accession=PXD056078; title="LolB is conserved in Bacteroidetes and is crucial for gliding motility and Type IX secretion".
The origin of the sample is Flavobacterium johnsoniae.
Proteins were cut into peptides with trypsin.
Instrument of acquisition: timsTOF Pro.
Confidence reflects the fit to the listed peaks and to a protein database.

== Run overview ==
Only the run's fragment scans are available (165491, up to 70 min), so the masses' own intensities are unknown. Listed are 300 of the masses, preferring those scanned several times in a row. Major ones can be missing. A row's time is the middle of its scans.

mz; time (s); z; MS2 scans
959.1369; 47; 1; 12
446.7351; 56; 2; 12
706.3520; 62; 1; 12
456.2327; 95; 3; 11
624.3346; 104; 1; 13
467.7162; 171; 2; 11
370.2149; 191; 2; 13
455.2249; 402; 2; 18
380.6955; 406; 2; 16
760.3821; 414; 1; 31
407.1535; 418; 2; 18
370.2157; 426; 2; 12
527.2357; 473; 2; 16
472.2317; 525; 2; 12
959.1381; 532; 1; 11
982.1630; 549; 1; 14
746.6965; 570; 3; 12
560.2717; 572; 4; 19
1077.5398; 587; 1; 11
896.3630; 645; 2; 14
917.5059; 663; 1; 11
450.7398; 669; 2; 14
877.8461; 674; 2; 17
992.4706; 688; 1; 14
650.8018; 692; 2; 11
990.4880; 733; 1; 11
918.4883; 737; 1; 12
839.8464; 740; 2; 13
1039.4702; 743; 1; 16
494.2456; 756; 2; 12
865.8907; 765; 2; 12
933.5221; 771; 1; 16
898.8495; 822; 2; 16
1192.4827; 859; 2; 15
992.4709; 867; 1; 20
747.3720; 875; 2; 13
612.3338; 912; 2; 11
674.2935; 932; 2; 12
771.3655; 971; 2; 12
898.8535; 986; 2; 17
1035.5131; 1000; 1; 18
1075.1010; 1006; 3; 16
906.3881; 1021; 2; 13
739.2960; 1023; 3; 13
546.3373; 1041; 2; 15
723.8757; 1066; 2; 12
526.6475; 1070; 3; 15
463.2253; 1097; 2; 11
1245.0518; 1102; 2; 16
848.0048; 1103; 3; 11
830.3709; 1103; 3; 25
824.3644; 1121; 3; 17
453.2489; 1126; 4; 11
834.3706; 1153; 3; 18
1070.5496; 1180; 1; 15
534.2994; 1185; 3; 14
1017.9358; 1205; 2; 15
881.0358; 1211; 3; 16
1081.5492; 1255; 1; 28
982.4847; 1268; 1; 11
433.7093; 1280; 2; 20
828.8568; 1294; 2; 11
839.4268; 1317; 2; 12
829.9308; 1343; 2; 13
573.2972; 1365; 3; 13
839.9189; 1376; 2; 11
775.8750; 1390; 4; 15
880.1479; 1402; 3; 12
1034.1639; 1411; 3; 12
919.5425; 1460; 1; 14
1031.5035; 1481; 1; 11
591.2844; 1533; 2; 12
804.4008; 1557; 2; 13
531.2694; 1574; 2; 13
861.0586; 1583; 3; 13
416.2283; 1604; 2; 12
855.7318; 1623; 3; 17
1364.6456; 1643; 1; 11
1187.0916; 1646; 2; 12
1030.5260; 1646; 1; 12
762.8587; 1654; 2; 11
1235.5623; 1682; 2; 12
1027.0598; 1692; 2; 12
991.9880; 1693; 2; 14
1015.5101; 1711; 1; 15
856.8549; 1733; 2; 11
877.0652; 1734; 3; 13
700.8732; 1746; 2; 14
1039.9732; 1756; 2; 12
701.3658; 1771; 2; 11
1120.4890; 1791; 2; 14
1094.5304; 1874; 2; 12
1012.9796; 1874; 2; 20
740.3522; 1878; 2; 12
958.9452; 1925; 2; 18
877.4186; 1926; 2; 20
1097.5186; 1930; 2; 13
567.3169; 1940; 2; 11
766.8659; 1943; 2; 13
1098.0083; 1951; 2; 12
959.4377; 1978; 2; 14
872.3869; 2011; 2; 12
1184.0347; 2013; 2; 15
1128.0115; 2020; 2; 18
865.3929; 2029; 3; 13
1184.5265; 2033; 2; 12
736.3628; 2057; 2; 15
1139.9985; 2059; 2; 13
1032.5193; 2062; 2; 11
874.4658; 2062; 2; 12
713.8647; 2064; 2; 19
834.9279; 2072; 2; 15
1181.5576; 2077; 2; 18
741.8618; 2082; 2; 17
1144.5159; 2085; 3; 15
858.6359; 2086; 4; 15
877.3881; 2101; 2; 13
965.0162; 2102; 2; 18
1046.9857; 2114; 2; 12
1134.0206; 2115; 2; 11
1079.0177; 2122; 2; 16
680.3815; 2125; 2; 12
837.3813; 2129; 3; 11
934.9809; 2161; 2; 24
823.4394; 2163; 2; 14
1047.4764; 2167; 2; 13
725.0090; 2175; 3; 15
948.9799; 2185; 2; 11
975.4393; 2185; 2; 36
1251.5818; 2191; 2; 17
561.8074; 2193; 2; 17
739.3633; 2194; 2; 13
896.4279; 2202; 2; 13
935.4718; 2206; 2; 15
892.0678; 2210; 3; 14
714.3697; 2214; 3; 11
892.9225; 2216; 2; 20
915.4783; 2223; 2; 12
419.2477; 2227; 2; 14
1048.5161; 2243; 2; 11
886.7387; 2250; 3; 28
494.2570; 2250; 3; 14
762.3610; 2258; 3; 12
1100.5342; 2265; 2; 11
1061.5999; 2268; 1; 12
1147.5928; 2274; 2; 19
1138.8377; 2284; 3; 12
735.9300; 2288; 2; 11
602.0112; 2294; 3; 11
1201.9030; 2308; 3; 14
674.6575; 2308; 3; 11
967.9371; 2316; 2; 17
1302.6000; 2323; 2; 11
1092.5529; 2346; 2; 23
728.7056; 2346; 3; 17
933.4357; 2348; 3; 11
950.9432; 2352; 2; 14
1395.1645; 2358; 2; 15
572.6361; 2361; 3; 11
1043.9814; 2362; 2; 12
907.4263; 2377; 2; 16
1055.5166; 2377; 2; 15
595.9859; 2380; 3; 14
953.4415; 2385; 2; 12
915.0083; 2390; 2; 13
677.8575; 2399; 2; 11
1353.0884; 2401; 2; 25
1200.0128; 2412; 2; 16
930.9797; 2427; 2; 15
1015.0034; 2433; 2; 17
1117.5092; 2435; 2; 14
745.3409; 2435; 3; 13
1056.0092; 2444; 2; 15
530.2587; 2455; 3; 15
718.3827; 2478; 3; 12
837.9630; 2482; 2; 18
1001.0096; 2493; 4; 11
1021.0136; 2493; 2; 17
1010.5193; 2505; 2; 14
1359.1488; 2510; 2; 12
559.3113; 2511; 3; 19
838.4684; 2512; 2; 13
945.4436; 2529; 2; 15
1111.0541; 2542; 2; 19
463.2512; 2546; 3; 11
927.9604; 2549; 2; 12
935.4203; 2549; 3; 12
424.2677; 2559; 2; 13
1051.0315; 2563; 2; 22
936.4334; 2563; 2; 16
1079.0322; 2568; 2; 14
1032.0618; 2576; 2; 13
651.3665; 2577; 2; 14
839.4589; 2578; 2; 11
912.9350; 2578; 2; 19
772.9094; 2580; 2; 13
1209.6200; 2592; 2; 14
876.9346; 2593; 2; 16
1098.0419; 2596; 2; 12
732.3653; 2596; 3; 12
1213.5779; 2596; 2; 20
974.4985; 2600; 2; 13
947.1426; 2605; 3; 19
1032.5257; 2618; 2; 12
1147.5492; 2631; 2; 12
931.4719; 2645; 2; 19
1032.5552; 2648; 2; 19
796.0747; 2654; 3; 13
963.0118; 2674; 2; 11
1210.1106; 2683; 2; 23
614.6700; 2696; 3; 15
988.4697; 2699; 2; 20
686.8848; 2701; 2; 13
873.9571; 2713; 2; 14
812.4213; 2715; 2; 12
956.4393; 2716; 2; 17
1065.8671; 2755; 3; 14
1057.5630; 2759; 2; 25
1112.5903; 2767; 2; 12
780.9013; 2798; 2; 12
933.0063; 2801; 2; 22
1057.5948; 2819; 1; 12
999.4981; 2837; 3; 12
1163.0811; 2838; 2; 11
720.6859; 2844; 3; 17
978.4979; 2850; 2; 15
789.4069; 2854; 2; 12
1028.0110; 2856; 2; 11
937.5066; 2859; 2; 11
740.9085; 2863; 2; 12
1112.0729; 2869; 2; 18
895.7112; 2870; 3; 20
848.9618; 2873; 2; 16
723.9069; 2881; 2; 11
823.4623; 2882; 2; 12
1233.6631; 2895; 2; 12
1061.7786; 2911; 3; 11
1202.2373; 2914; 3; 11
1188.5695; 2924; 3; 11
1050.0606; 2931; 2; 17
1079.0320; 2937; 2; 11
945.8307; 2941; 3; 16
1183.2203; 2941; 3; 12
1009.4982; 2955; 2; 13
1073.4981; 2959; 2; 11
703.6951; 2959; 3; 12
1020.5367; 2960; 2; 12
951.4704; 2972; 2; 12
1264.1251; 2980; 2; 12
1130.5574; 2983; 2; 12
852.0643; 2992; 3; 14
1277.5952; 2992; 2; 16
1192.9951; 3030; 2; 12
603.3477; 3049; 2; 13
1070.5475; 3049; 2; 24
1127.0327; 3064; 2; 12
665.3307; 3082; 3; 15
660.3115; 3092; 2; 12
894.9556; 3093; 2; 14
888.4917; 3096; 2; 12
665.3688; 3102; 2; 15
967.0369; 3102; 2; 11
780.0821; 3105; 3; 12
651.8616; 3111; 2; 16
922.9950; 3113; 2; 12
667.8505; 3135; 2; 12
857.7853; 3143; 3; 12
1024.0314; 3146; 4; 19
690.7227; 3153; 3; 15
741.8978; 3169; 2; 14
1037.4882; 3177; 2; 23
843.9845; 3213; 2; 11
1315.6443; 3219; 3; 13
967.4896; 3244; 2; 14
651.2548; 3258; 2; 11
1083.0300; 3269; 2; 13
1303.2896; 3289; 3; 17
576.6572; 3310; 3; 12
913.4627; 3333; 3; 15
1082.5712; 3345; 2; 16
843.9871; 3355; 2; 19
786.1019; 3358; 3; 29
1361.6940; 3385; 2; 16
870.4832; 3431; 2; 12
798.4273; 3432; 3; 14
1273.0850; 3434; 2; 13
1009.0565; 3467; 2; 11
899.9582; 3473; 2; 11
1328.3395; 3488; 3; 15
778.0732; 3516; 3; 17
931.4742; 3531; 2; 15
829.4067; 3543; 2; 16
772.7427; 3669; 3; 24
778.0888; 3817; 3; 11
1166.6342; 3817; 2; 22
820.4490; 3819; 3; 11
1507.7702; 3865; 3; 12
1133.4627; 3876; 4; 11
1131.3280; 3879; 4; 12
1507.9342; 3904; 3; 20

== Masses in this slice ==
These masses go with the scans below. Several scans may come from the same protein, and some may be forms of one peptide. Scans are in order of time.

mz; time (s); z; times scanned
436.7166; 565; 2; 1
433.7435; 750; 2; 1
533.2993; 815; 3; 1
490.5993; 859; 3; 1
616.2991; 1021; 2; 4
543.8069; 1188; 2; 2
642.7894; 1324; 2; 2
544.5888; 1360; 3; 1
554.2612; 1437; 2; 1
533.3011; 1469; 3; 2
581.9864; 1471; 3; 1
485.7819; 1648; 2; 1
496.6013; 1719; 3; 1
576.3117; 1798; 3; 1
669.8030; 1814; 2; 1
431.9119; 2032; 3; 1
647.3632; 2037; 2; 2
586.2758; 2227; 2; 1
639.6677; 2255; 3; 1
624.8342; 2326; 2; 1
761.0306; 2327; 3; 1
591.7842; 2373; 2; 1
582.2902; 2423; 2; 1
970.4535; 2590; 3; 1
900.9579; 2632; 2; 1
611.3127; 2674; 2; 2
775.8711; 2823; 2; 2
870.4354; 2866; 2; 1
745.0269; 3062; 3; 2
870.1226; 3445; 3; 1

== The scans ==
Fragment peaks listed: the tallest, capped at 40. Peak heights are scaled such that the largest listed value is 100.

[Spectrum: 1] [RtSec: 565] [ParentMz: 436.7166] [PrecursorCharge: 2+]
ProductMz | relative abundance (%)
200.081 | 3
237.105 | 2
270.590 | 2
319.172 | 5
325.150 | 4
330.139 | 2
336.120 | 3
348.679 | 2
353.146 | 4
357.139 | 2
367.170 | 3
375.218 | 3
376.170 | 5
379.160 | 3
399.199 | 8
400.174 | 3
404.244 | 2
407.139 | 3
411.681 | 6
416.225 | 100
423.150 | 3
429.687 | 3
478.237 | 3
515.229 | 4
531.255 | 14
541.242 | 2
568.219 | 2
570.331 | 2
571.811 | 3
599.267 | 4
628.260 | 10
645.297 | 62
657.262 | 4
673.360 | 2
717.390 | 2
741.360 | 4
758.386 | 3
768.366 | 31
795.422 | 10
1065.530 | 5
Candidate sequences:
1) NLNDPSGR (prob. 99%)
Protein: asparagine synthase (glutamine-hydrolyzing) (SAMN05444388_10610, A0A1M5PQH6)
What each peak is: 319.172 = y3 +SGR; 416.225 = y4 +P; 531.255 = y5 +D; 645.297 = y6 +N; 758.386 = y7 +L; 399.199 = y4-NH3; 628.260 = y6-NH3; 741.360 = y7-NH3; 325.150 = b3-NH3; 357.139 = DPSG internal

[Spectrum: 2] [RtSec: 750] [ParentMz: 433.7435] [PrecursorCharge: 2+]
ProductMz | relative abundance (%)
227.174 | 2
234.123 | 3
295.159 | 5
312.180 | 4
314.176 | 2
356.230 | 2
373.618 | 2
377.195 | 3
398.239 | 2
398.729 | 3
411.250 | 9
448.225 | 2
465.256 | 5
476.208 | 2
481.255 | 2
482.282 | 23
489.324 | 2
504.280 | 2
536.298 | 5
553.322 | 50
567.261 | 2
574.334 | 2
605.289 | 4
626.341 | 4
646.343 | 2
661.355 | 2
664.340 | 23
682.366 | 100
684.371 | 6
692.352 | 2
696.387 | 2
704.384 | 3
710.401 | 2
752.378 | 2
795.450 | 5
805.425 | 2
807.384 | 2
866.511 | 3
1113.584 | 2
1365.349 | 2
Candidate sequences:
1) ALEAAVHR (prob. 99%)
Protein: asparagine synthase (glutamine-hydrolyzing) (SAMN05444388_10610, A0A1M5PQH6)
What each peak is: 312.180 = y2 +HR; 411.250 = y3 +V; 482.282 = y4 +A; 553.322 = y5 +A; 682.366 = y6 +E; 795.450 = y7 +L; 314.176 = b3 +ALE; 465.256 = y4-NH3; 536.298 = y5-NH3

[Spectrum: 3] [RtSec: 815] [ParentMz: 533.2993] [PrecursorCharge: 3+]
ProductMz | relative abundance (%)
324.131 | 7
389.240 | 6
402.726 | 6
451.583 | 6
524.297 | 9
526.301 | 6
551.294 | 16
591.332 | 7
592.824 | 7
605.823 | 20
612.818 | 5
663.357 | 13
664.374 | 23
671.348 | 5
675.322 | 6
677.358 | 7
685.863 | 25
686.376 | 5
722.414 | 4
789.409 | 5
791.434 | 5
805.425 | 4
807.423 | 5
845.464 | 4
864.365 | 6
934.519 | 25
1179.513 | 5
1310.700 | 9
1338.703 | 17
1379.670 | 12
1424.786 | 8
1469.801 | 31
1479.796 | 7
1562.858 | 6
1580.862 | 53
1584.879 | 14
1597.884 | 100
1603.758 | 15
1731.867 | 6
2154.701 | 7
Candidate sequences:
1) KVADHIGTIHHEIK (prob. 99%)
Protein: asparagine synthase (glutamine-hydrolyzing) (SAMN05444388_10610, A0A1M5PQH6)
What each peak is: 389.240 = y3 +EIK; 526.301 = y4 +H; 663.357 = y5 +H; 934.519 = y8 +GTI; 524.297 = y9(2+) +I; 592.824 = y10(2+) +H; 685.863 = y12(2+) +AD; 1469.801 = y13 +V; 551.294 = b5; 664.374 = b6 +I; 1338.703 = b12; 677.358 = y12-NH3(2+); 805.425 = b8-NH3; 402.726 = b8-H2O(2+); 1310.700 = a12; 1597.884 = precursor; 324.131 = ADH internal

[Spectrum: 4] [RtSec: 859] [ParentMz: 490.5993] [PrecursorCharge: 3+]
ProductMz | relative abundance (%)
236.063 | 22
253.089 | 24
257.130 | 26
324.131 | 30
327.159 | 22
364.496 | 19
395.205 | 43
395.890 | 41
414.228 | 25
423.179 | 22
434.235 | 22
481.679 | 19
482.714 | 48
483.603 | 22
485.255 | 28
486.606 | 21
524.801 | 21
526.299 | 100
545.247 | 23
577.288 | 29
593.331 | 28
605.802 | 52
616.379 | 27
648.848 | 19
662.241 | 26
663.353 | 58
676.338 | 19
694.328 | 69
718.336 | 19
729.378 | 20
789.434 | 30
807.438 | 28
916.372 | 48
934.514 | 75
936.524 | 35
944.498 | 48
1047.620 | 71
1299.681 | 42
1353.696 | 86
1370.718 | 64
Relative to scan 3, this peptide measures about 128.10 Da lighter. Shared peaks include that scan's y4, y5 and y8.
Candidate sequences:
1) VADHIGTIHHEIK (prob. 99%)
Protein: asparagine synthase (glutamine-hydrolyzing) (SAMN05444388_10610, A0A1M5PQH6)
What each peak is: 526.299 = y4; 663.353 = y5 +H; 934.514 = y8 +GTI; 1299.681 = y11 +DHI; 1370.718 = y12 +A; 807.438 = b8; 944.498 = b9 +H; 605.802 = b11(2+) +HE; 1353.696 = y12-NH3; 676.338 = b7-H2O; 324.131 = ADH internal

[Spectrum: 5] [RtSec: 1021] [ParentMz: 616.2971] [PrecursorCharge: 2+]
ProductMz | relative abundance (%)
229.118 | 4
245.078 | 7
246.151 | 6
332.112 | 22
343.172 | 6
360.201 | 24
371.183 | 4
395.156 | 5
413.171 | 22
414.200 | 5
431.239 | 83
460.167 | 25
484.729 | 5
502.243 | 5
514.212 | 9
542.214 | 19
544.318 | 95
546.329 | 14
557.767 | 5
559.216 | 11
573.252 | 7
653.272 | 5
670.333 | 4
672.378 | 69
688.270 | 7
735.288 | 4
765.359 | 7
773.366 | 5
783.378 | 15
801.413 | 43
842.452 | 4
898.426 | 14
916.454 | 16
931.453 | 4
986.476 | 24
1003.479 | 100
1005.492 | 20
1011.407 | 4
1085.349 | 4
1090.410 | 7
Candidate sequences:
1) EVSDEQLANAR (prob. 99%)
Protein: asparagine synthase (glutamine-hydrolyzing) (SAMN05444388_10610, A0A1M5PQH6)
What each peak is: 360.201 = y3 +NAR; 431.239 = y4 +A; 544.318 = y5 +L; 672.378 = y6 +Q; 801.413 = y7 +E; 916.454 = y8 +D; 1003.479 = y9 +S; 502.243 = y9(2+); 229.118 = b2 +EV; 688.270 = b6; 343.172 = y3-NH3; 898.426 = y8-H2O; 413.171 = b4-H2O; 542.214 = b5-H2O; 245.078 = DE internal; 460.167 = SDEQ internal

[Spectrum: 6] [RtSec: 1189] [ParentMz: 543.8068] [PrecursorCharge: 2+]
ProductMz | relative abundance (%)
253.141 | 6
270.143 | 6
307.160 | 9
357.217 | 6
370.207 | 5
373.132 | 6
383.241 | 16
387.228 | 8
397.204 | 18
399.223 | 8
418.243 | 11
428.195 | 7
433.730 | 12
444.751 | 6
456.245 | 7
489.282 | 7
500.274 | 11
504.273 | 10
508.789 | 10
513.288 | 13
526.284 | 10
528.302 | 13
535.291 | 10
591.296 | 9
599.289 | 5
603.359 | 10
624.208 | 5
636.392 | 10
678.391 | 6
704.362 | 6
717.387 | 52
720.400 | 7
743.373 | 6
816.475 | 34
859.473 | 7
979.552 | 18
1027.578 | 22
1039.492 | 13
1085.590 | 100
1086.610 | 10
Candidate sequences: not identified

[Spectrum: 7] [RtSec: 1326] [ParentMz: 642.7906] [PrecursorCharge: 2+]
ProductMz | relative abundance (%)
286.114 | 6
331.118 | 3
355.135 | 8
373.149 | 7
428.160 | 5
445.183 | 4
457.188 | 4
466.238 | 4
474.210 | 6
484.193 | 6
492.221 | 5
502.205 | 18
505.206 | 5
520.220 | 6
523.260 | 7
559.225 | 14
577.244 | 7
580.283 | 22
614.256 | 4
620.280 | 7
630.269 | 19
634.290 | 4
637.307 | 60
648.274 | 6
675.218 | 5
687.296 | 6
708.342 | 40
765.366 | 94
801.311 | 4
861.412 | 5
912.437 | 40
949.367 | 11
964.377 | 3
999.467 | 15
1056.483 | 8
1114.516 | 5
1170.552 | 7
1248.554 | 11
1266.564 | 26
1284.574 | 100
Candidate sequences:
1) SKSYNAEENDK (prob. 25%)
Protein: Uncharacterized protein (BKM63_20610, A0A1J7BNW4), if the peptide is right
What each peak is: 466.238 = b4; 580.283 = b5 +N; 687.296 = y6-H2O; 634.290 = b6-NH3; 1284.574 = precursor

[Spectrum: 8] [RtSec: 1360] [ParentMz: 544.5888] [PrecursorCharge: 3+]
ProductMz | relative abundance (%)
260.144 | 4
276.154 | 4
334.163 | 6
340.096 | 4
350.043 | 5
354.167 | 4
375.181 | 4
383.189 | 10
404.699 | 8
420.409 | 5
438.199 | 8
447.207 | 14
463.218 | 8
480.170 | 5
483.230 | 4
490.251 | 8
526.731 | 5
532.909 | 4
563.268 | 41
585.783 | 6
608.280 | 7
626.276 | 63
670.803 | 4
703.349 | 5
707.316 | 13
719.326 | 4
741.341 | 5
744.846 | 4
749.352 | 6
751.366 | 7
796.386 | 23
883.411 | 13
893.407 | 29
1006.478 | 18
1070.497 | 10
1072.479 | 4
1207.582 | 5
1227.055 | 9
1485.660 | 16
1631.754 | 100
Candidate sequences:
1) HRGPDWSGIYSNDK (prob. 99%)
Protein: asparagine synthase (glutamine-hydrolyzing) (SAMN05444388_10610, A0A1M5PQH6)
What each peak is: 463.218 = y4; 626.276 = y5 +Y; 796.386 = y7 +GI; 883.411 = y8 +S; 563.268 = b5; 749.352 = b6 +W; 375.181 = b6(2+); 893.407 = b8 +SG; 447.207 = b8(2+); 1006.478 = b9 +I; 1485.660 = b13; 608.280 = y5-H2O; 276.154 = b2-H2O; 334.163 = b3-NH3; 438.199 = b8-H2O(2+)

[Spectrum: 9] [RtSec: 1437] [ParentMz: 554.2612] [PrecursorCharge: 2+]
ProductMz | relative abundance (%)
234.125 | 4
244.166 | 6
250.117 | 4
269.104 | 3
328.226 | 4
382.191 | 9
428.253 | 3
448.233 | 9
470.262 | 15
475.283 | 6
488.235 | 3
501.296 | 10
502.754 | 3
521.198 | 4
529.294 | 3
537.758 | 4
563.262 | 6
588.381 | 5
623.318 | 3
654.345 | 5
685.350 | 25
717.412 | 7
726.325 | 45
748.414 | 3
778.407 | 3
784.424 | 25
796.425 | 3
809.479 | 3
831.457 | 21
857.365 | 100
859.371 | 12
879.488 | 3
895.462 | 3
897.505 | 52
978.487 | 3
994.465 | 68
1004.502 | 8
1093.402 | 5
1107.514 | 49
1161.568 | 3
Candidate sequences:
1) LHMYDC(+57.02)LR (prob. 75%)
Protein: asparagine synthase (glutamine-hydrolyzing) (SAMN05444388_10610, A0A1M5PQH6), if the peptide is right
What each peak is: 448.233 = y3 +C(+57.02)LR; 563.262 = y4 +D; 726.325 = y5 +Y; 857.365 = y6 +M; 382.191 = b3 +LHM; 1107.514 = precursor

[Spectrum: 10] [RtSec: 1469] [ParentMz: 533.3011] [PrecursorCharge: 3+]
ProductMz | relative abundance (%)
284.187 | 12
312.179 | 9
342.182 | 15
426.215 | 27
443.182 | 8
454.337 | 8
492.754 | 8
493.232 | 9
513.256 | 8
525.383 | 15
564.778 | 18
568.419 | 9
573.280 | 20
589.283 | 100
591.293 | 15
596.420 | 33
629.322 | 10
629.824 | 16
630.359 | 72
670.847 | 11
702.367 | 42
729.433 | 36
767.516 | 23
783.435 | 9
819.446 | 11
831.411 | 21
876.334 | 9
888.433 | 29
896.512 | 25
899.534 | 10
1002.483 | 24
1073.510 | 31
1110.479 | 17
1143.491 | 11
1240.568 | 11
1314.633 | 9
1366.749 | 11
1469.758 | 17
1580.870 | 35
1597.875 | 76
Candidate sequences:
1) KLVLAANGEIYNHR (prob. 99%)
Protein: asparagine synthase (glutamine-hydrolyzing) (SAMN05444388_10610, A0A1M5PQH6)
What each peak is: 312.179 = y2 +HR; 426.215 = y3 +N; 589.283 = y4 +Y; 702.367 = y5 +I; 831.411 = y6 +E; 888.433 = y7 +G; 1002.483 = y8 +N; 1073.510 = y9 +A; 629.322 = y11(2+) +LA; 1469.758 = y13 +LV; 454.337 = b4; 525.383 = b5 +A; 596.420 = b6 +A; 896.512 = b9 +NGE; 493.232 = y8-NH3(2+); 568.419 = a6; 1597.875 = precursor

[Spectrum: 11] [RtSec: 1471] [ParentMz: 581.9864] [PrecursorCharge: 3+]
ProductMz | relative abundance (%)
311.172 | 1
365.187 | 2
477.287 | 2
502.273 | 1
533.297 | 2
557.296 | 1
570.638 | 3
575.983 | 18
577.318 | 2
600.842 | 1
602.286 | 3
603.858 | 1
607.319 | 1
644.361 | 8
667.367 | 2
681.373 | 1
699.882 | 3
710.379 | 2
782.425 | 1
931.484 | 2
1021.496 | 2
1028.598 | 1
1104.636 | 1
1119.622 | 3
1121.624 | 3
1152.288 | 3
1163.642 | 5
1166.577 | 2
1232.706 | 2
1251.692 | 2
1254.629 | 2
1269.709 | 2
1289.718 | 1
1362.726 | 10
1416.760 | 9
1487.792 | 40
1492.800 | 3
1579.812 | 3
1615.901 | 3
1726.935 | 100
Candidate sequences:
1) QKAESLRPQVLEMSK (prob. 99%)
Protein: asparagine synthase (glutamine-hydrolyzing) (SAMN05444388_10610, A0A1M5PQH6)
What each peak is: 365.187 = y3 +MSK; 607.319 = y5 +LE; 931.484 = y8 +PQV; 600.842 = y10(2+) +LR; 644.361 = y11(2+) +S; 1416.760 = y12 +E; 1487.792 = y13 +A; 1615.901 = y14 +K; 1269.709 = y11-H2O; 699.882 = y12-H2O(2+); 311.172 = b3-NH3; 1119.622 = b10-H2O; 1232.706 = b11-H2O; 1362.726 = b12-NH3; 681.373 = b12-H2O(2+); 1492.800 = b13-H2O; 1579.812 = b14-H2O; 575.983 = precursor-H2O(3+)

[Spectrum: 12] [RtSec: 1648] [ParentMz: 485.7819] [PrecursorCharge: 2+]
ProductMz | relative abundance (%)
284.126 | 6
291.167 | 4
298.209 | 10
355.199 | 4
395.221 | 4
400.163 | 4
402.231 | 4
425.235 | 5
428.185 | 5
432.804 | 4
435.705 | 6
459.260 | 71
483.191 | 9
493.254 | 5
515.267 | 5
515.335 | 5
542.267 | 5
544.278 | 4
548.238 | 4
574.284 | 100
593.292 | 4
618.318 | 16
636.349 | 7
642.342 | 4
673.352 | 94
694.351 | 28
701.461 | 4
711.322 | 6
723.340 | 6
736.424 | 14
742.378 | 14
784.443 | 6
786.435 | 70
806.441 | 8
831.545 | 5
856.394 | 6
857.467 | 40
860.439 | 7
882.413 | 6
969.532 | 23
Candidate sequences:
1) LAIVDPASGK (prob. 99%)
Protein: asparagine synthase (glutamine-hydrolyzing) (SAMN05444388_10610, A0A1M5PQH6)
What each peak is: 291.167 = y3 +SGK; 459.260 = y5 +PA; 574.284 = y6 +D; 673.352 = y7 +V; 786.435 = y8 +I; 857.467 = y9 +A; 298.209 = b3 +LAI; 806.441 = b9-H2O; 284.126 = DPA internal

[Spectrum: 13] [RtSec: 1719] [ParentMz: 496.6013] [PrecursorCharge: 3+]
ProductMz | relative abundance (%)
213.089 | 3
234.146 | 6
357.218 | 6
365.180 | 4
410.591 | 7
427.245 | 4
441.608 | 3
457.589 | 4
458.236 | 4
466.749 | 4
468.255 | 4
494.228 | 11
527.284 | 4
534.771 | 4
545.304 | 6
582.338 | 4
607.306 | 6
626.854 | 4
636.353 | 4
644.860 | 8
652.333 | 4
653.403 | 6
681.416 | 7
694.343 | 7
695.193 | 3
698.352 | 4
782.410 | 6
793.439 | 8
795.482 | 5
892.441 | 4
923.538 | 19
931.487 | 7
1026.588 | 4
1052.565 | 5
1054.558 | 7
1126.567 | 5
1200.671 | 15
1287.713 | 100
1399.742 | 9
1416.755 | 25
Relative to scan 11, this peptide measures about 256.16 Da lighter. The peaks in common include scan 11's y3, y5, y8 and y12.
Candidate sequences:
1) AESLRPQVLEMSK (prob. 99%)
Protein: asparagine synthase (glutamine-hydrolyzing) (SAMN05444388_10610, A0A1M5PQH6)
What each peak is: 234.146 = y2 +SK; 365.180 = y3 +M; 494.228 = y4 +E; 607.306 = y5 +L; 931.487 = y8 +PQV; 1200.671 = y10 +LR; 1287.713 = y11 +S; 1416.755 = y12 +E; 782.410 = b7; 1399.742 = y12-NH3; 636.353 = b6-H2O; 698.352 = PQVLEM internal

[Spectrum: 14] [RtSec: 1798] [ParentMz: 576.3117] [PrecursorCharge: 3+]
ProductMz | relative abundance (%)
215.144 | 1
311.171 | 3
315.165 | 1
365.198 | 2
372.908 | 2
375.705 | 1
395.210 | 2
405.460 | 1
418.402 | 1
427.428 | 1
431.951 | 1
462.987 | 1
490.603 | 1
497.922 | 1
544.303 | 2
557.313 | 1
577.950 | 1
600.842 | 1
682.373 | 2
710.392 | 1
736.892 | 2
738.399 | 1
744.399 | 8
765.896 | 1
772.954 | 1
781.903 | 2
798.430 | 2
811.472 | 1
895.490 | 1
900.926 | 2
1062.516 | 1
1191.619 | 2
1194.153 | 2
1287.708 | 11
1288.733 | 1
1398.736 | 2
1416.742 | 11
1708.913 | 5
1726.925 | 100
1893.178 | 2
Candidate sequences:
1) (-17.03)-QKAESLRPQVLEMSK (prob. 90%)
Protein: asparagine synthase (glutamine-hydrolyzing) (SAMN05444388_10610, A0A1M5PQH6)
What each peak is: 544.303 = y9(2+); 600.842 = y10(2+) +L; 1287.708 = y11 +S; 1416.742 = y12 +E; 744.399 = y13(2+) +A; 311.171 = b3 +(-17.03)-QKA; 1398.736 = y12-H2O; 781.903 = b14-H2O(2+); 1726.925 = precursor

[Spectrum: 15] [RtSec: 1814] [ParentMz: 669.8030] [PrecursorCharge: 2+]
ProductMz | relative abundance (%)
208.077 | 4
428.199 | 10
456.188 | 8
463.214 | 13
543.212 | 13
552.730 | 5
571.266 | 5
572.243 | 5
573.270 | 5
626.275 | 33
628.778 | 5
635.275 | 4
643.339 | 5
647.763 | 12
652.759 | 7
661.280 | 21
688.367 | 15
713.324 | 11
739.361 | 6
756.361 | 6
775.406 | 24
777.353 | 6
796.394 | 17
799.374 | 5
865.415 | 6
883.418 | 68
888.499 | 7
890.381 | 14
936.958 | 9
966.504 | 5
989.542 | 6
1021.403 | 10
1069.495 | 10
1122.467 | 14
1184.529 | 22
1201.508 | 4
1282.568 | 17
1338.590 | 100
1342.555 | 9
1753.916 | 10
Compared with scan 8, this peptide measures about 293.15 Da lighter. The peaks in common include that scan's y4, y5, y7 and y8. Moved by the same mass: scan 8's b6 to 456.188 (b4 here), b9 to 713.324 (b7 here).
Candidate sequences:
1) GPDWSGIYSNDK (prob. 99%)
Protein: asparagine synthase (glutamine-hydrolyzing) (SAMN05444388_10610, A0A1M5PQH6)
What each peak is: 463.214 = y4; 626.275 = y5 +Y; 739.361 = y6 +I; 796.394 = y7 +G; 883.418 = y8 +S; 1069.495 = y9 +W; 1184.529 = y10 +D; 456.188 = b4; 543.212 = b5 +S; 713.324 = b7 +GI; 865.415 = y8-H2O; 661.280 = precursor-NH3(2+); 1338.590 = precursor
Another precursor seems to contribute: HFQFESNMTLSGAAADKR, 3+, precursor 670.66. Ions: 775.406 = y8; 890.381 = b7; 989.542 = y10; 1122.467 = b9

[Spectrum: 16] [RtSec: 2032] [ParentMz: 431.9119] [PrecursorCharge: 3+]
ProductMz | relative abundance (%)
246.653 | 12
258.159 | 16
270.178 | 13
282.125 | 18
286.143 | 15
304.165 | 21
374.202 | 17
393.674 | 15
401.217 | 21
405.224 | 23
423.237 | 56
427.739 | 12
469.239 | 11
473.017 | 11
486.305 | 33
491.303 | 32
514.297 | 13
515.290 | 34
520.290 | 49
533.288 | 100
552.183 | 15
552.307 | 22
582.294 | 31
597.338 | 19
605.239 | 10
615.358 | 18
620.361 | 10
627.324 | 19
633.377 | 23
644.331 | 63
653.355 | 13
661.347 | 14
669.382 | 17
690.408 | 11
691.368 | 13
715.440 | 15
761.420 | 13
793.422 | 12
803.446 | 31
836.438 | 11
Candidate sequences:
1) FKFPLQTPTSK (prob. 90%)
Protein: asparagine synthase (glutamine-hydrolyzing) (SAMN05444388_10610, A0A1M5PQH6)
What each peak is: 533.288 = y5; 661.347 = y6 +Q; 423.237 = b3 +FKF; 520.290 = b4 +P; 633.377 = b5 +L; 761.420 = b6 +Q; 644.331 = y6-NH3; 427.739 = y8-NH3(2+); 258.159 = b2-H2O; 405.224 = b3-H2O; 615.358 = b5-H2O; 486.305 = KFPL internal

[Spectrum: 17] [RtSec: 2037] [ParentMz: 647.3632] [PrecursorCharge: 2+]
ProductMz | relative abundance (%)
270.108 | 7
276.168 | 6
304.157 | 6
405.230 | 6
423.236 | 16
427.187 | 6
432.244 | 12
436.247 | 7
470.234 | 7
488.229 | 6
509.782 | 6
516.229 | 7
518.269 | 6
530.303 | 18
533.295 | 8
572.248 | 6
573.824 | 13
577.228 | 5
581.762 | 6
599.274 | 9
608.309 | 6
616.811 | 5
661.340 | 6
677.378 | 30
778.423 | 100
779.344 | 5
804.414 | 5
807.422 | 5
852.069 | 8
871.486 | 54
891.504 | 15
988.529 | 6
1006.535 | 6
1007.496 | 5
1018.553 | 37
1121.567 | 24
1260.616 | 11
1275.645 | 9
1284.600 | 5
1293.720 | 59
Same neutral mass as scan 16, in a different charge state and at about the same time. Recurring here: that scan's b3, y5 and y6.
Candidate sequences:
1) FKFPLQTPTSK (prob. 99%)
Protein: asparagine synthase (glutamine-hydrolyzing) (SAMN05444388_10610, A0A1M5PQH6)
What each peak is: 432.244 = y4; 533.295 = y5 +T; 661.340 = y6 +Q; 871.486 = y8 +PL; 436.247 = y8(2+); 1018.553 = y9 +F; 509.782 = y9(2+); 573.824 = y10(2+) +K; 276.168 = b2 +FK; 423.236 = b3 +F; 405.230 = b3-H2O; 1293.720 = precursor

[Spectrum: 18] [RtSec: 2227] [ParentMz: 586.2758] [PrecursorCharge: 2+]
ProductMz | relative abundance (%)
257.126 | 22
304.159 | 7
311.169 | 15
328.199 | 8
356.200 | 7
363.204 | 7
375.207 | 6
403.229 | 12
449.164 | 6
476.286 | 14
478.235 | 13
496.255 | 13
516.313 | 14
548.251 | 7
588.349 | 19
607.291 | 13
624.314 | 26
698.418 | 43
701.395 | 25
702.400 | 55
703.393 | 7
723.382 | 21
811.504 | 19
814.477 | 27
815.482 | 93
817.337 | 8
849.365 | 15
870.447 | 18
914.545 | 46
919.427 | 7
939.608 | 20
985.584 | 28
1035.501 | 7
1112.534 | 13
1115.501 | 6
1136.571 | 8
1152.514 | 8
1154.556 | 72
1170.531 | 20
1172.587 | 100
Candidate sequences:
1) DGEFVQWYK (prob. 90%)
Protein: asparagine synthase (glutamine-hydrolyzing) (SAMN05444388_10610, A0A1M5PQH6)
What each peak is: 496.255 = y3 +WYK; 624.314 = y4 +Q; 723.382 = y5 +V; 870.447 = y6 +F; 449.164 = b4; 607.291 = y4-NH3
Another precursor seems to contribute: ANAVLNALVER, 2+, precursor 585.33. Ions: 257.126 = b3; 304.159 = y2; 403.229 = y3; 516.313 = y4; 701.395 = y6; 814.477 = y7

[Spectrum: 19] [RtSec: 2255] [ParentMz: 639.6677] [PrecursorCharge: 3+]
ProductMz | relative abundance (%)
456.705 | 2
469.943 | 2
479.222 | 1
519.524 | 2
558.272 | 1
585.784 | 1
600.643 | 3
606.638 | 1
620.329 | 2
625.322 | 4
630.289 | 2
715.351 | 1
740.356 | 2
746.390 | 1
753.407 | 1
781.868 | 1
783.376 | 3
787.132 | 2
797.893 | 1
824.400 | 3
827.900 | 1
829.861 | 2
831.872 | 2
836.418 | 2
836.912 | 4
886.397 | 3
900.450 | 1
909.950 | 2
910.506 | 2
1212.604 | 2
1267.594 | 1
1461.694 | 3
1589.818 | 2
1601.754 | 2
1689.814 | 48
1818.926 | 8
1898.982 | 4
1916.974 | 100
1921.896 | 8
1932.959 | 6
Candidate sequences: no peptide assigned

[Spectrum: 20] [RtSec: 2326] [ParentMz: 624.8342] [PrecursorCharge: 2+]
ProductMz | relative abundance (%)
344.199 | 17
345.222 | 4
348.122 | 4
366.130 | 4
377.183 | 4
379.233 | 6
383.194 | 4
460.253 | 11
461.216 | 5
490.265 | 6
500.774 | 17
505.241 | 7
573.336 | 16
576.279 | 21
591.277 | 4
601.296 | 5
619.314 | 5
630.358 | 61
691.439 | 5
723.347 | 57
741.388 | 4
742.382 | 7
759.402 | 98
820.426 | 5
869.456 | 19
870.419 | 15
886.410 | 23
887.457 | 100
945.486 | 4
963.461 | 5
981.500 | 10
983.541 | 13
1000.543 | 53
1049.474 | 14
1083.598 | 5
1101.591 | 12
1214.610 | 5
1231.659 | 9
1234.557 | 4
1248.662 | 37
Candidate sequences:
1) FTIQEGLDAVR (prob. 99%)
Protein: asparagine synthase (glutamine-hydrolyzing) (SAMN05444388_10610, A0A1M5PQH6)
What each peak is: 345.222 = y3 +AVR; 460.253 = y4 +D; 573.336 = y5 +L; 630.358 = y6 +G; 759.402 = y7 +E; 887.457 = y8 +Q; 1000.543 = y9 +I; 500.774 = y9(2+); 1101.591 = y10 +T; 490.265 = b4; 619.314 = b5 +E; 741.388 = y7-H2O; 742.382 = y7-NH3; 869.456 = y8-H2O; 870.419 = y8-NH3; 344.199 = b3-H2O; 601.296 = b5-H2O; 1248.662 = precursor

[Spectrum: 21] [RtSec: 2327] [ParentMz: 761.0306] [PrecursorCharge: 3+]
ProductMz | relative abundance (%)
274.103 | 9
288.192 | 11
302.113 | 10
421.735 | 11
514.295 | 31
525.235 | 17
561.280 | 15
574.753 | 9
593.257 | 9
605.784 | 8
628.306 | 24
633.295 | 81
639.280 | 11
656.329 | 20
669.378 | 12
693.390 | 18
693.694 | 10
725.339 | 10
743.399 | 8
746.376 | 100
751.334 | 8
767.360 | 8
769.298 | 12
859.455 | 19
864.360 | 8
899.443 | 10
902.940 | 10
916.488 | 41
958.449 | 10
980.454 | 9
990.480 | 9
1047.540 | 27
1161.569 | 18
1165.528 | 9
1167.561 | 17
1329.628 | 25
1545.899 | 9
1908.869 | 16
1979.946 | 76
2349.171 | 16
Candidate sequences:
1) DWTEYDAVKDNETSIPEIR (prob. 60%)
Protein: asparagine synthase (glutamine-hydrolyzing) (SAMN05444388_10610, A0A1M5PQH6), if the peptide is right
What each peak is: 514.295 = y4; 1979.946 = y17; 990.480 = y17(2+); 302.113 = b2 +DW
Another precursor seems to contribute: EQVEGISTNYNMGLITNNER, 3+, precursor 761.36. Ions: 633.295 = y5; 656.329 = b6; 746.376 = y6; 916.488 = y8; 958.449 = b9; 1161.569 = y10

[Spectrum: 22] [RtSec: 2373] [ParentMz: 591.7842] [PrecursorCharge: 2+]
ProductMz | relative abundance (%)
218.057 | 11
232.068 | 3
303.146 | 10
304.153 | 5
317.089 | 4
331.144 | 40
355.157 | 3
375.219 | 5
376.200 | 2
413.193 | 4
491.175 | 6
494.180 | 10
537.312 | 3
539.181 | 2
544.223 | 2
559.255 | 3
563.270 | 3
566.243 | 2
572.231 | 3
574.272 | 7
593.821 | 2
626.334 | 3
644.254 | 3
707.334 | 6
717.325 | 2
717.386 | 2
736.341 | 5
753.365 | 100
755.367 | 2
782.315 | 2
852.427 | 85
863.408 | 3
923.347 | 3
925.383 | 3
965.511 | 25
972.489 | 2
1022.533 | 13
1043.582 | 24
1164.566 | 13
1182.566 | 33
Candidate sequences:
1) C(+57.02)GIVC(+57.02)AFDLK (prob. 99%)
Protein: asparagine synthase (glutamine-hydrolyzing) (SAMN05444388_10610, A0A1M5PQH6)
What each peak is: 375.219 = y3 +DLK; 753.365 = y6 +C(+57.02)AF; 852.427 = y7 +V; 965.511 = y8 +I; 1022.533 = y9 +G; 218.057 = b2 +C(+57.02)G; 331.144 = b3 +I; 736.341 = y6-NH3; 572.231 = b5-H2O; 303.146 = a3; 1182.566 = precursor

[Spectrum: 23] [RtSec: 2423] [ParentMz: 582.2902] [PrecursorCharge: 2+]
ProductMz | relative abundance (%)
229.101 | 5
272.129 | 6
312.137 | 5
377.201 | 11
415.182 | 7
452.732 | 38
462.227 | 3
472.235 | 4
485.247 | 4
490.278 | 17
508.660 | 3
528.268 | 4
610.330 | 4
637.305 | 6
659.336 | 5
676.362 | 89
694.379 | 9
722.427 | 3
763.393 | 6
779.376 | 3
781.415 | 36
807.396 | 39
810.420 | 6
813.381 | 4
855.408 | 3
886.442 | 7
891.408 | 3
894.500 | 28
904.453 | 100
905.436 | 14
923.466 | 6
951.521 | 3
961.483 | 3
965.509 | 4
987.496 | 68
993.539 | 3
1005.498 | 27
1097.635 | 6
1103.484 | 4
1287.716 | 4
Candidate sequences:
1) ASTPMWLMAR (prob. 99%)
Protein: asparagine synthase (glutamine-hydrolyzing) (SAMN05444388_10610, A0A1M5PQH6)
What each peak is: 377.201 = y3 +MAR; 490.278 = y4 +L; 676.362 = y5 +W; 807.396 = y6 +M; 904.453 = y7 +P; 452.732 = y7(2+); 1005.498 = y8 +T; 659.336 = y5-NH3; 987.496 = y8-H2O; 229.101 = PM internal; 415.182 = PMW internal

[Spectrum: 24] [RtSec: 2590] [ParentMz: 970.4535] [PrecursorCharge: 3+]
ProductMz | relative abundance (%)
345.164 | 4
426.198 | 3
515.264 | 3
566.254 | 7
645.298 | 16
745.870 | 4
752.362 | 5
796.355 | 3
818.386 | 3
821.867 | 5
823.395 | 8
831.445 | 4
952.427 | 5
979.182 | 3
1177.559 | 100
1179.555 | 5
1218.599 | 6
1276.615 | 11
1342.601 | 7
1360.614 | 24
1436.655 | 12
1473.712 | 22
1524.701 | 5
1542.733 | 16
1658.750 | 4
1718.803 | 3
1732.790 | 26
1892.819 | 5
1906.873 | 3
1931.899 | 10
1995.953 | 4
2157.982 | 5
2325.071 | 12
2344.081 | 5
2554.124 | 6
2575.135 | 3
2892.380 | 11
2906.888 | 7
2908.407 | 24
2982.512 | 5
Candidate sequences:
1) SIFSEHFPSDAAALC(+57.02)VPQEASVAC(+57.02)STK (prob. 90%)
Protein: asparagine synthase (glutamine-hydrolyzing) (SAMN05444388_10610, A0A1M5PQH6)
What each peak is: 566.254 = y5; 752.362 = y7 +SV; 823.395 = y8 +A; 952.427 = y9 +E; 1177.559 = y11 +PQ; 1276.615 = y12 +V; 1436.655 = y13 +C(+57.02); 645.298 = b12(2+); 1360.614 = b13 +A; 1473.712 = b14 +L; 1732.790 = b16 +C(+57.02)V; 2157.982 = b20; 2344.081 = b22 +SV; 2575.135 = b24 +AC(+57.02); 1342.601 = b13-H2O; 426.198 = PQEA internal

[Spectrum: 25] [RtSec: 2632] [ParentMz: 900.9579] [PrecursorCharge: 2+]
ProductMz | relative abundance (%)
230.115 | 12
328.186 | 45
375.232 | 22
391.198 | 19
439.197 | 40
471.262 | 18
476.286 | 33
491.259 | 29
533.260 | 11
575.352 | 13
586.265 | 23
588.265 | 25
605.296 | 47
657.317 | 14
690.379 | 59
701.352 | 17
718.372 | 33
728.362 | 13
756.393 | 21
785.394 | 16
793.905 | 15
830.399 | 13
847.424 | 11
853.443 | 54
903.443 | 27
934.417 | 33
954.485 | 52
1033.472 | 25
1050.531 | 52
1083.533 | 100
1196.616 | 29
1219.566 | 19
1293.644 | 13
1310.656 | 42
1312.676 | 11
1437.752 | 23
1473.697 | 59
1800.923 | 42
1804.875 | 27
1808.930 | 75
Candidate sequences:
1) DVIYNLETYDVTTVR (prob. 99%)
Protein: asparagine synthase (glutamine-hydrolyzing) (SAMN05444388_10610, A0A1M5PQH6)
What each peak is: 375.232 = y3 +TVR; 476.286 = y4 +T; 575.352 = y5 +V; 690.379 = y6 +D; 853.443 = y7 +Y; 954.485 = y8 +T; 1083.533 = y9 +E; 1196.616 = y10 +L; 1310.656 = y11 +N; 1473.697 = y12 +Y; 793.905 = y13(2+) +I; 328.186 = b3 +DVI; 491.259 = b4 +Y; 605.296 = b5 +N; 718.372 = b6 +L; 847.424 = b7 +E; 533.260 = y9-H2O(2+); 1293.644 = y11-NH3; 728.362 = y12-H2O(2+); 785.394 = y13-NH3(2+); 588.265 = b5-NH3; 701.352 = b6-NH3; 830.399 = b7-NH3; 391.198 = IYN internal

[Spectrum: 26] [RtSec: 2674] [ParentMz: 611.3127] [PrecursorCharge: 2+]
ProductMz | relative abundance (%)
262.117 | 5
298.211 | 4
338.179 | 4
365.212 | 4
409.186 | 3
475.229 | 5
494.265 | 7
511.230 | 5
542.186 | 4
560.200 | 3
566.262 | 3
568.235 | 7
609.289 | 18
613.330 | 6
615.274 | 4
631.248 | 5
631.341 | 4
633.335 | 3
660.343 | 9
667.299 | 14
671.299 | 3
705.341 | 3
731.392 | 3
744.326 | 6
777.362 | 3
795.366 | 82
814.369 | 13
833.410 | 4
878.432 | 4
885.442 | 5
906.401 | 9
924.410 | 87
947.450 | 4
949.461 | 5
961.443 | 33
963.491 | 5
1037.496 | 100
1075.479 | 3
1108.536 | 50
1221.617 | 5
Candidate sequences:
1) IALEWDEAFK (prob. 99%)
Protein: asparagine synthase (glutamine-hydrolyzing) (SAMN05444388_10610, A0A1M5PQH6)
What each peak is: 365.212 = y3 +AFK; 494.265 = y4 +E; 609.289 = y5 +D; 795.366 = y6 +W; 924.410 = y7 +E; 1037.496 = y8 +L; 1108.536 = y9 +A; 298.211 = b3 +IAL; 613.330 = b5 +EW; 777.362 = y6-H2O; 906.401 = y7-H2O; 1221.617 = precursor; 560.200 = EWDE internal
Another precursor seems to contribute: FNFFVDDYR, 2+, precursor 611.78. Ions: 262.117 = b2; 409.186 = b3; 568.235 = y4; 814.369 = y6; 961.443 = y7; 1075.479 = y8

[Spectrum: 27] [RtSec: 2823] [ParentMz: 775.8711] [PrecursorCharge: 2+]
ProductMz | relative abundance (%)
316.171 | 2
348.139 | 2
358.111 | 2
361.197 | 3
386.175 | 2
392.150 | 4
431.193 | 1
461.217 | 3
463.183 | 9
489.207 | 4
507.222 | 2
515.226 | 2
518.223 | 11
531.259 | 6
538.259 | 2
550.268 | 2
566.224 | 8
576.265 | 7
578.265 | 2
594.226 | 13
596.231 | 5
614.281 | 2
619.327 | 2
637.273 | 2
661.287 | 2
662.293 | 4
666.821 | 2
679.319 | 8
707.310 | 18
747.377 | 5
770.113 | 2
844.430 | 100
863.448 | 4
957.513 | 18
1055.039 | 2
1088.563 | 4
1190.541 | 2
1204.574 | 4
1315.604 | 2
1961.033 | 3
Candidate sequences:
1) AFEDMLPESVAWR (prob. 99%)
Protein: asparagine synthase (glutamine-hydrolyzing) (SAMN05444388_10610, A0A1M5PQH6)
What each peak is: 361.197 = y2 +WR; 747.377 = y6; 844.430 = y7 +P; 957.513 = y8 +L; 1088.563 = y9 +M; 666.821 = y11(2+) +ED; 463.183 = b4; 594.226 = b5 +M; 707.310 = b6 +L; 1190.541 = b11; 1315.604 = y11-NH3

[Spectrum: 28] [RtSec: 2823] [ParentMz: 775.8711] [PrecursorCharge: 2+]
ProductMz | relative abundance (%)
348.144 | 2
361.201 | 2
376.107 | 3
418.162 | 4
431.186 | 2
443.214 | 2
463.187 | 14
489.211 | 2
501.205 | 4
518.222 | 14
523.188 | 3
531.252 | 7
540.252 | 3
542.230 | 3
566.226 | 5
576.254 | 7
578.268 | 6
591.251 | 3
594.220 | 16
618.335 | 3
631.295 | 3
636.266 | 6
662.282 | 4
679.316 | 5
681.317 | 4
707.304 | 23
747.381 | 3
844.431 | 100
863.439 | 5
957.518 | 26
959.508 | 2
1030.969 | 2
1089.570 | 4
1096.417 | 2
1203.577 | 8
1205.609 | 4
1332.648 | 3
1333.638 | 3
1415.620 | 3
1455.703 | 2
Same precursor as scan 27 and at about the same time. Recurring here: that scan's b4, b5, b6, y2, y6, y7 and y8.
Candidate sequences:
1) AFEDMLPESVAWR (prob. 99%)
Protein: asparagine synthase (glutamine-hydrolyzing) (SAMN05444388_10610, A0A1M5PQH6)
What each peak is: 361.201 = y2 +WR; 618.335 = y5 +SVA; 747.381 = y6 +E; 844.431 = y7 +P; 957.518 = y8 +L; 1203.577 = y10 +DM; 1332.648 = y11 +E; 463.187 = b4; 594.220 = b5 +M; 707.304 = b6 +L; 566.226 = a5; 679.316 = a6; 523.188 = FEDM internal

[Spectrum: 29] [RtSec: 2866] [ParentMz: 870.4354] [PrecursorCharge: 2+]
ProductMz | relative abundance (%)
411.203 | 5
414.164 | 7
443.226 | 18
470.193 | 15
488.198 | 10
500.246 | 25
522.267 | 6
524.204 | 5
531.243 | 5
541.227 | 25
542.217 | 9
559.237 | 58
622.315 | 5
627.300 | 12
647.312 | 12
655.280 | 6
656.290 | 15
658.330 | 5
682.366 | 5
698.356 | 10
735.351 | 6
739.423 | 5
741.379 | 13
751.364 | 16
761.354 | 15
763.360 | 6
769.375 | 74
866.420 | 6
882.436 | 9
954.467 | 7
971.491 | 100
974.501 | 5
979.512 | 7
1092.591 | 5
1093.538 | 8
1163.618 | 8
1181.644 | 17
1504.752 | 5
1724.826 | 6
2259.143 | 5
Candidate sequences:
1) ETEQAPIPLNFGPAGQA (prob. 99%)
Protein: DUF3467 domain-containing protein (BKM63_10870, A0A1J7BTU2)
What each peak is: 443.226 = y5; 500.246 = y6 +G; 647.312 = y7 +F; 761.354 = y8 +N; 971.491 = y10 +PL; 1181.644 = y12 +PI; 488.198 = b4; 559.237 = b5 +A; 656.290 = b6 +P; 769.375 = b7 +I; 866.420 = b8 +P; 979.512 = b9 +L; 1093.538 = b10 +N; 954.467 = y10-NH3; 470.193 = b4-H2O; 541.227 = b5-H2O; 542.217 = b5-NH3; 751.364 = b7-H2O; 1504.752 = b15-H2O; 531.243 = a5; 741.379 = a7

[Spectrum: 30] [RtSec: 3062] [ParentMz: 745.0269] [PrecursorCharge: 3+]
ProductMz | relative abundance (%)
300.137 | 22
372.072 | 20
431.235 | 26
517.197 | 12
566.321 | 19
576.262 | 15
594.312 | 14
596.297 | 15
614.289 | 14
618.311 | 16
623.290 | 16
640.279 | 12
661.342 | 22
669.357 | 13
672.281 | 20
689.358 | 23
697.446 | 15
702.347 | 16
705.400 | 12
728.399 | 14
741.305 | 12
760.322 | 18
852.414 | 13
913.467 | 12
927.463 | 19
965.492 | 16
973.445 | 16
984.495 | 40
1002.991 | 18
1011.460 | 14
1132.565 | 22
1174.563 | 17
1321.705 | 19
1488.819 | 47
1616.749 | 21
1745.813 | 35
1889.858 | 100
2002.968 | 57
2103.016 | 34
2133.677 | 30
Candidate sequences:
1) MVLSGEGADELFGGYLYFHK (prob. 90%)
Protein: asparagine synthase (glutamine-hydrolyzing) (SAMN05444388_10610, A0A1M5PQH6)
What each peak is: 594.312 = y4; 927.463 = y7 +GYL; 984.495 = y8 +G; 1616.749 = y14; 1745.813 = y15 +E; 1889.858 = y17 +SG; 2002.968 = y18 +L; 431.235 = b4

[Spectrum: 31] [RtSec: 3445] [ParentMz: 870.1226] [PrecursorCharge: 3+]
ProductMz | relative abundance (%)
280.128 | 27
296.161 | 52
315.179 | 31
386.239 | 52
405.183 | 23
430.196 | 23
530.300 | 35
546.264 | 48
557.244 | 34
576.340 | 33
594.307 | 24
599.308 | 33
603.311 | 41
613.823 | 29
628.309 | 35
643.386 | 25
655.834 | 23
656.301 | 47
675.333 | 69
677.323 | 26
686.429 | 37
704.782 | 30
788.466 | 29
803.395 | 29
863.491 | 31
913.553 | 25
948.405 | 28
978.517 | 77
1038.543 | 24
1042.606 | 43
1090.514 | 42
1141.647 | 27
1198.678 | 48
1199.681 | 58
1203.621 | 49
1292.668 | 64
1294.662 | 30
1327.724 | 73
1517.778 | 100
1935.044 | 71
Candidate sequences:
1) QLMSDVPYGVLLSGGLDSSITSAVAK (prob. 90%)
Protein: asparagine synthase (glutamine-hydrolyzing) (SAMN05444388_10610, A0A1M5PQH6)
What each peak is: 576.340 = y6; 863.491 = y9 +SSI; 978.517 = y10 +D; 603.311 = y13(2+) +GGL; 1292.668 = y14 +S; 1935.044 = y20; 1090.514 = b10; 1203.621 = b11 +L; 1517.778 = b15; 594.307 = y13-H2O(2+); 557.244 = b5-H2O; 656.301 = b6-H2O; 530.300 = PYGVL internal; 643.386 = PYGVLL internal

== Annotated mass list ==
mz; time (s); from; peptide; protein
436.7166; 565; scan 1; NLNDPSGR; asparagine synthase (glutamine-hydrolyzing) (A0A1M5PQH6)
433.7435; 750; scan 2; ALEAAVHR; asparagine synthase (glutamine-hydrolyzing) (A0A1M5PQH6)
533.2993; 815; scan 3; KVADHIGTIHHEIK; asparagine synthase (glutamine-hydrolyzing) (A0A1M5PQH6)
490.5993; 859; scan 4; VADHIGTIHHEIK; asparagine synthase (glutamine-hydrolyzing) (A0A1M5PQH6)
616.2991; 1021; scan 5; EVSDEQLANAR; asparagine synthase (glutamine-hydrolyzing) (A0A1M5PQH6)
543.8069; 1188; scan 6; unknown; -
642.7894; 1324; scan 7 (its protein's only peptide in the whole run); SKSYNAEENDK (only a guess); Uncharacterized protein (A0A1J7BNW4), if the peptide is right (rests on one peptide)
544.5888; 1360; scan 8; HRGPDWSGIYSNDK; asparagine synthase (glutamine-hydrolyzing) (A0A1M5PQH6)
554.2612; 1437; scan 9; LHMYDC(+57.02)LR (uncertain); asparagine synthase (glutamine-hydrolyzing) (A0A1M5PQH6), if the peptide is right
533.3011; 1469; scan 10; KLVLAANGEIYNHR; asparagine synthase (glutamine-hydrolyzing) (A0A1M5PQH6)
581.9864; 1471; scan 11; QKAESLRPQVLEMSK; asparagine synthase (glutamine-hydrolyzing) (A0A1M5PQH6)
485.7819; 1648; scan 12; LAIVDPASGK; asparagine synthase (glutamine-hydrolyzing) (A0A1M5PQH6)
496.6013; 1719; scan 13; AESLRPQVLEMSK; asparagine synthase (glutamine-hydrolyzing) (A0A1M5PQH6)
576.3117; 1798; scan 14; (-17.03)-QKAESLRPQVLEMSK; asparagine synthase (glutamine-hydrolyzing) (A0A1M5PQH6)
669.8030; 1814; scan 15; GPDWSGIYSNDK; asparagine synthase (glutamine-hydrolyzing) (A0A1M5PQH6)
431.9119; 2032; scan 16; FKFPLQTPTSK; asparagine synthase (glutamine-hydrolyzing) (A0A1M5PQH6)
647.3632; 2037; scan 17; FKFPLQTPTSK; asparagine synthase (glutamine-hydrolyzing) (A0A1M5PQH6)
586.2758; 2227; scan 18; DGEFVQWYK; asparagine synthase (glutamine-hydrolyzing) (A0A1M5PQH6)
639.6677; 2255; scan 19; unknown; -
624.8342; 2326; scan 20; FTIQEGLDAVR; asparagine synthase (glutamine-hydrolyzing) (A0A1M5PQH6)
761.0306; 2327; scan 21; DWTEYDAVKDNETSIPEIR (uncertain); asparagine synthase (glutamine-hydrolyzing) (A0A1M5PQH6), if the peptide is right
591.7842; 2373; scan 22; C(+57.02)GIVC(+57.02)AFDLK; asparagine synthase (glutamine-hydrolyzing) (A0A1M5PQH6)
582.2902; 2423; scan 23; ASTPMWLMAR; asparagine synthase (glutamine-hydrolyzing) (A0A1M5PQH6)
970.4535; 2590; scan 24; SIFSEHFPSDAAALC(+57.02)VPQEASVAC(+57.02)STK; asparagine synthase (glutamine-hydrolyzing) (A0A1M5PQH6)
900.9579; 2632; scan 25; DVIYNLETYDVTTVR; asparagine synthase (glutamine-hydrolyzing) (A0A1M5PQH6)
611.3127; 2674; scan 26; IALEWDEAFK; asparagine synthase (glutamine-hydrolyzing) (A0A1M5PQH6)
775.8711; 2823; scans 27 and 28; AFEDMLPESVAWR; asparagine synthase (glutamine-hydrolyzing) (A0A1M5PQH6)
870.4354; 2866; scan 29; ETEQAPIPLNFGPAGQA; DUF3467 domain-containing protein (A0A1J7BTU2)
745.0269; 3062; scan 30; MVLSGEGADELFGGYLYFHK; asparagine synthase (glutamine-hydrolyzing) (A0A1M5PQH6)
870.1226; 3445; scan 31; QLMSDVPYGVLLSGGLDSSITSAVAK; asparagine synthase (glutamine-hydrolyzing) (A0A1M5PQH6)

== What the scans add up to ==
- Scans 1, 2, 3, 4, 5, 8, 10, 11, 12, 13, 14, 15, 16, 17, 18, 20, 22, 23, 24, 25, 26, 27, 28, 30 and 31: 22 peptides of asparagine synthase (glutamine-hydrolyzing) (SAMN05444388_10610, A0A1M5PQH6). These scans cover residues 2-26, 30-43, 51-60, 69-82, 185-193, 215-248, 286-335, 344-363, 437-449, 473-494 and 501-545 of its 558 residues. Scans 9 and 21 may belong here too.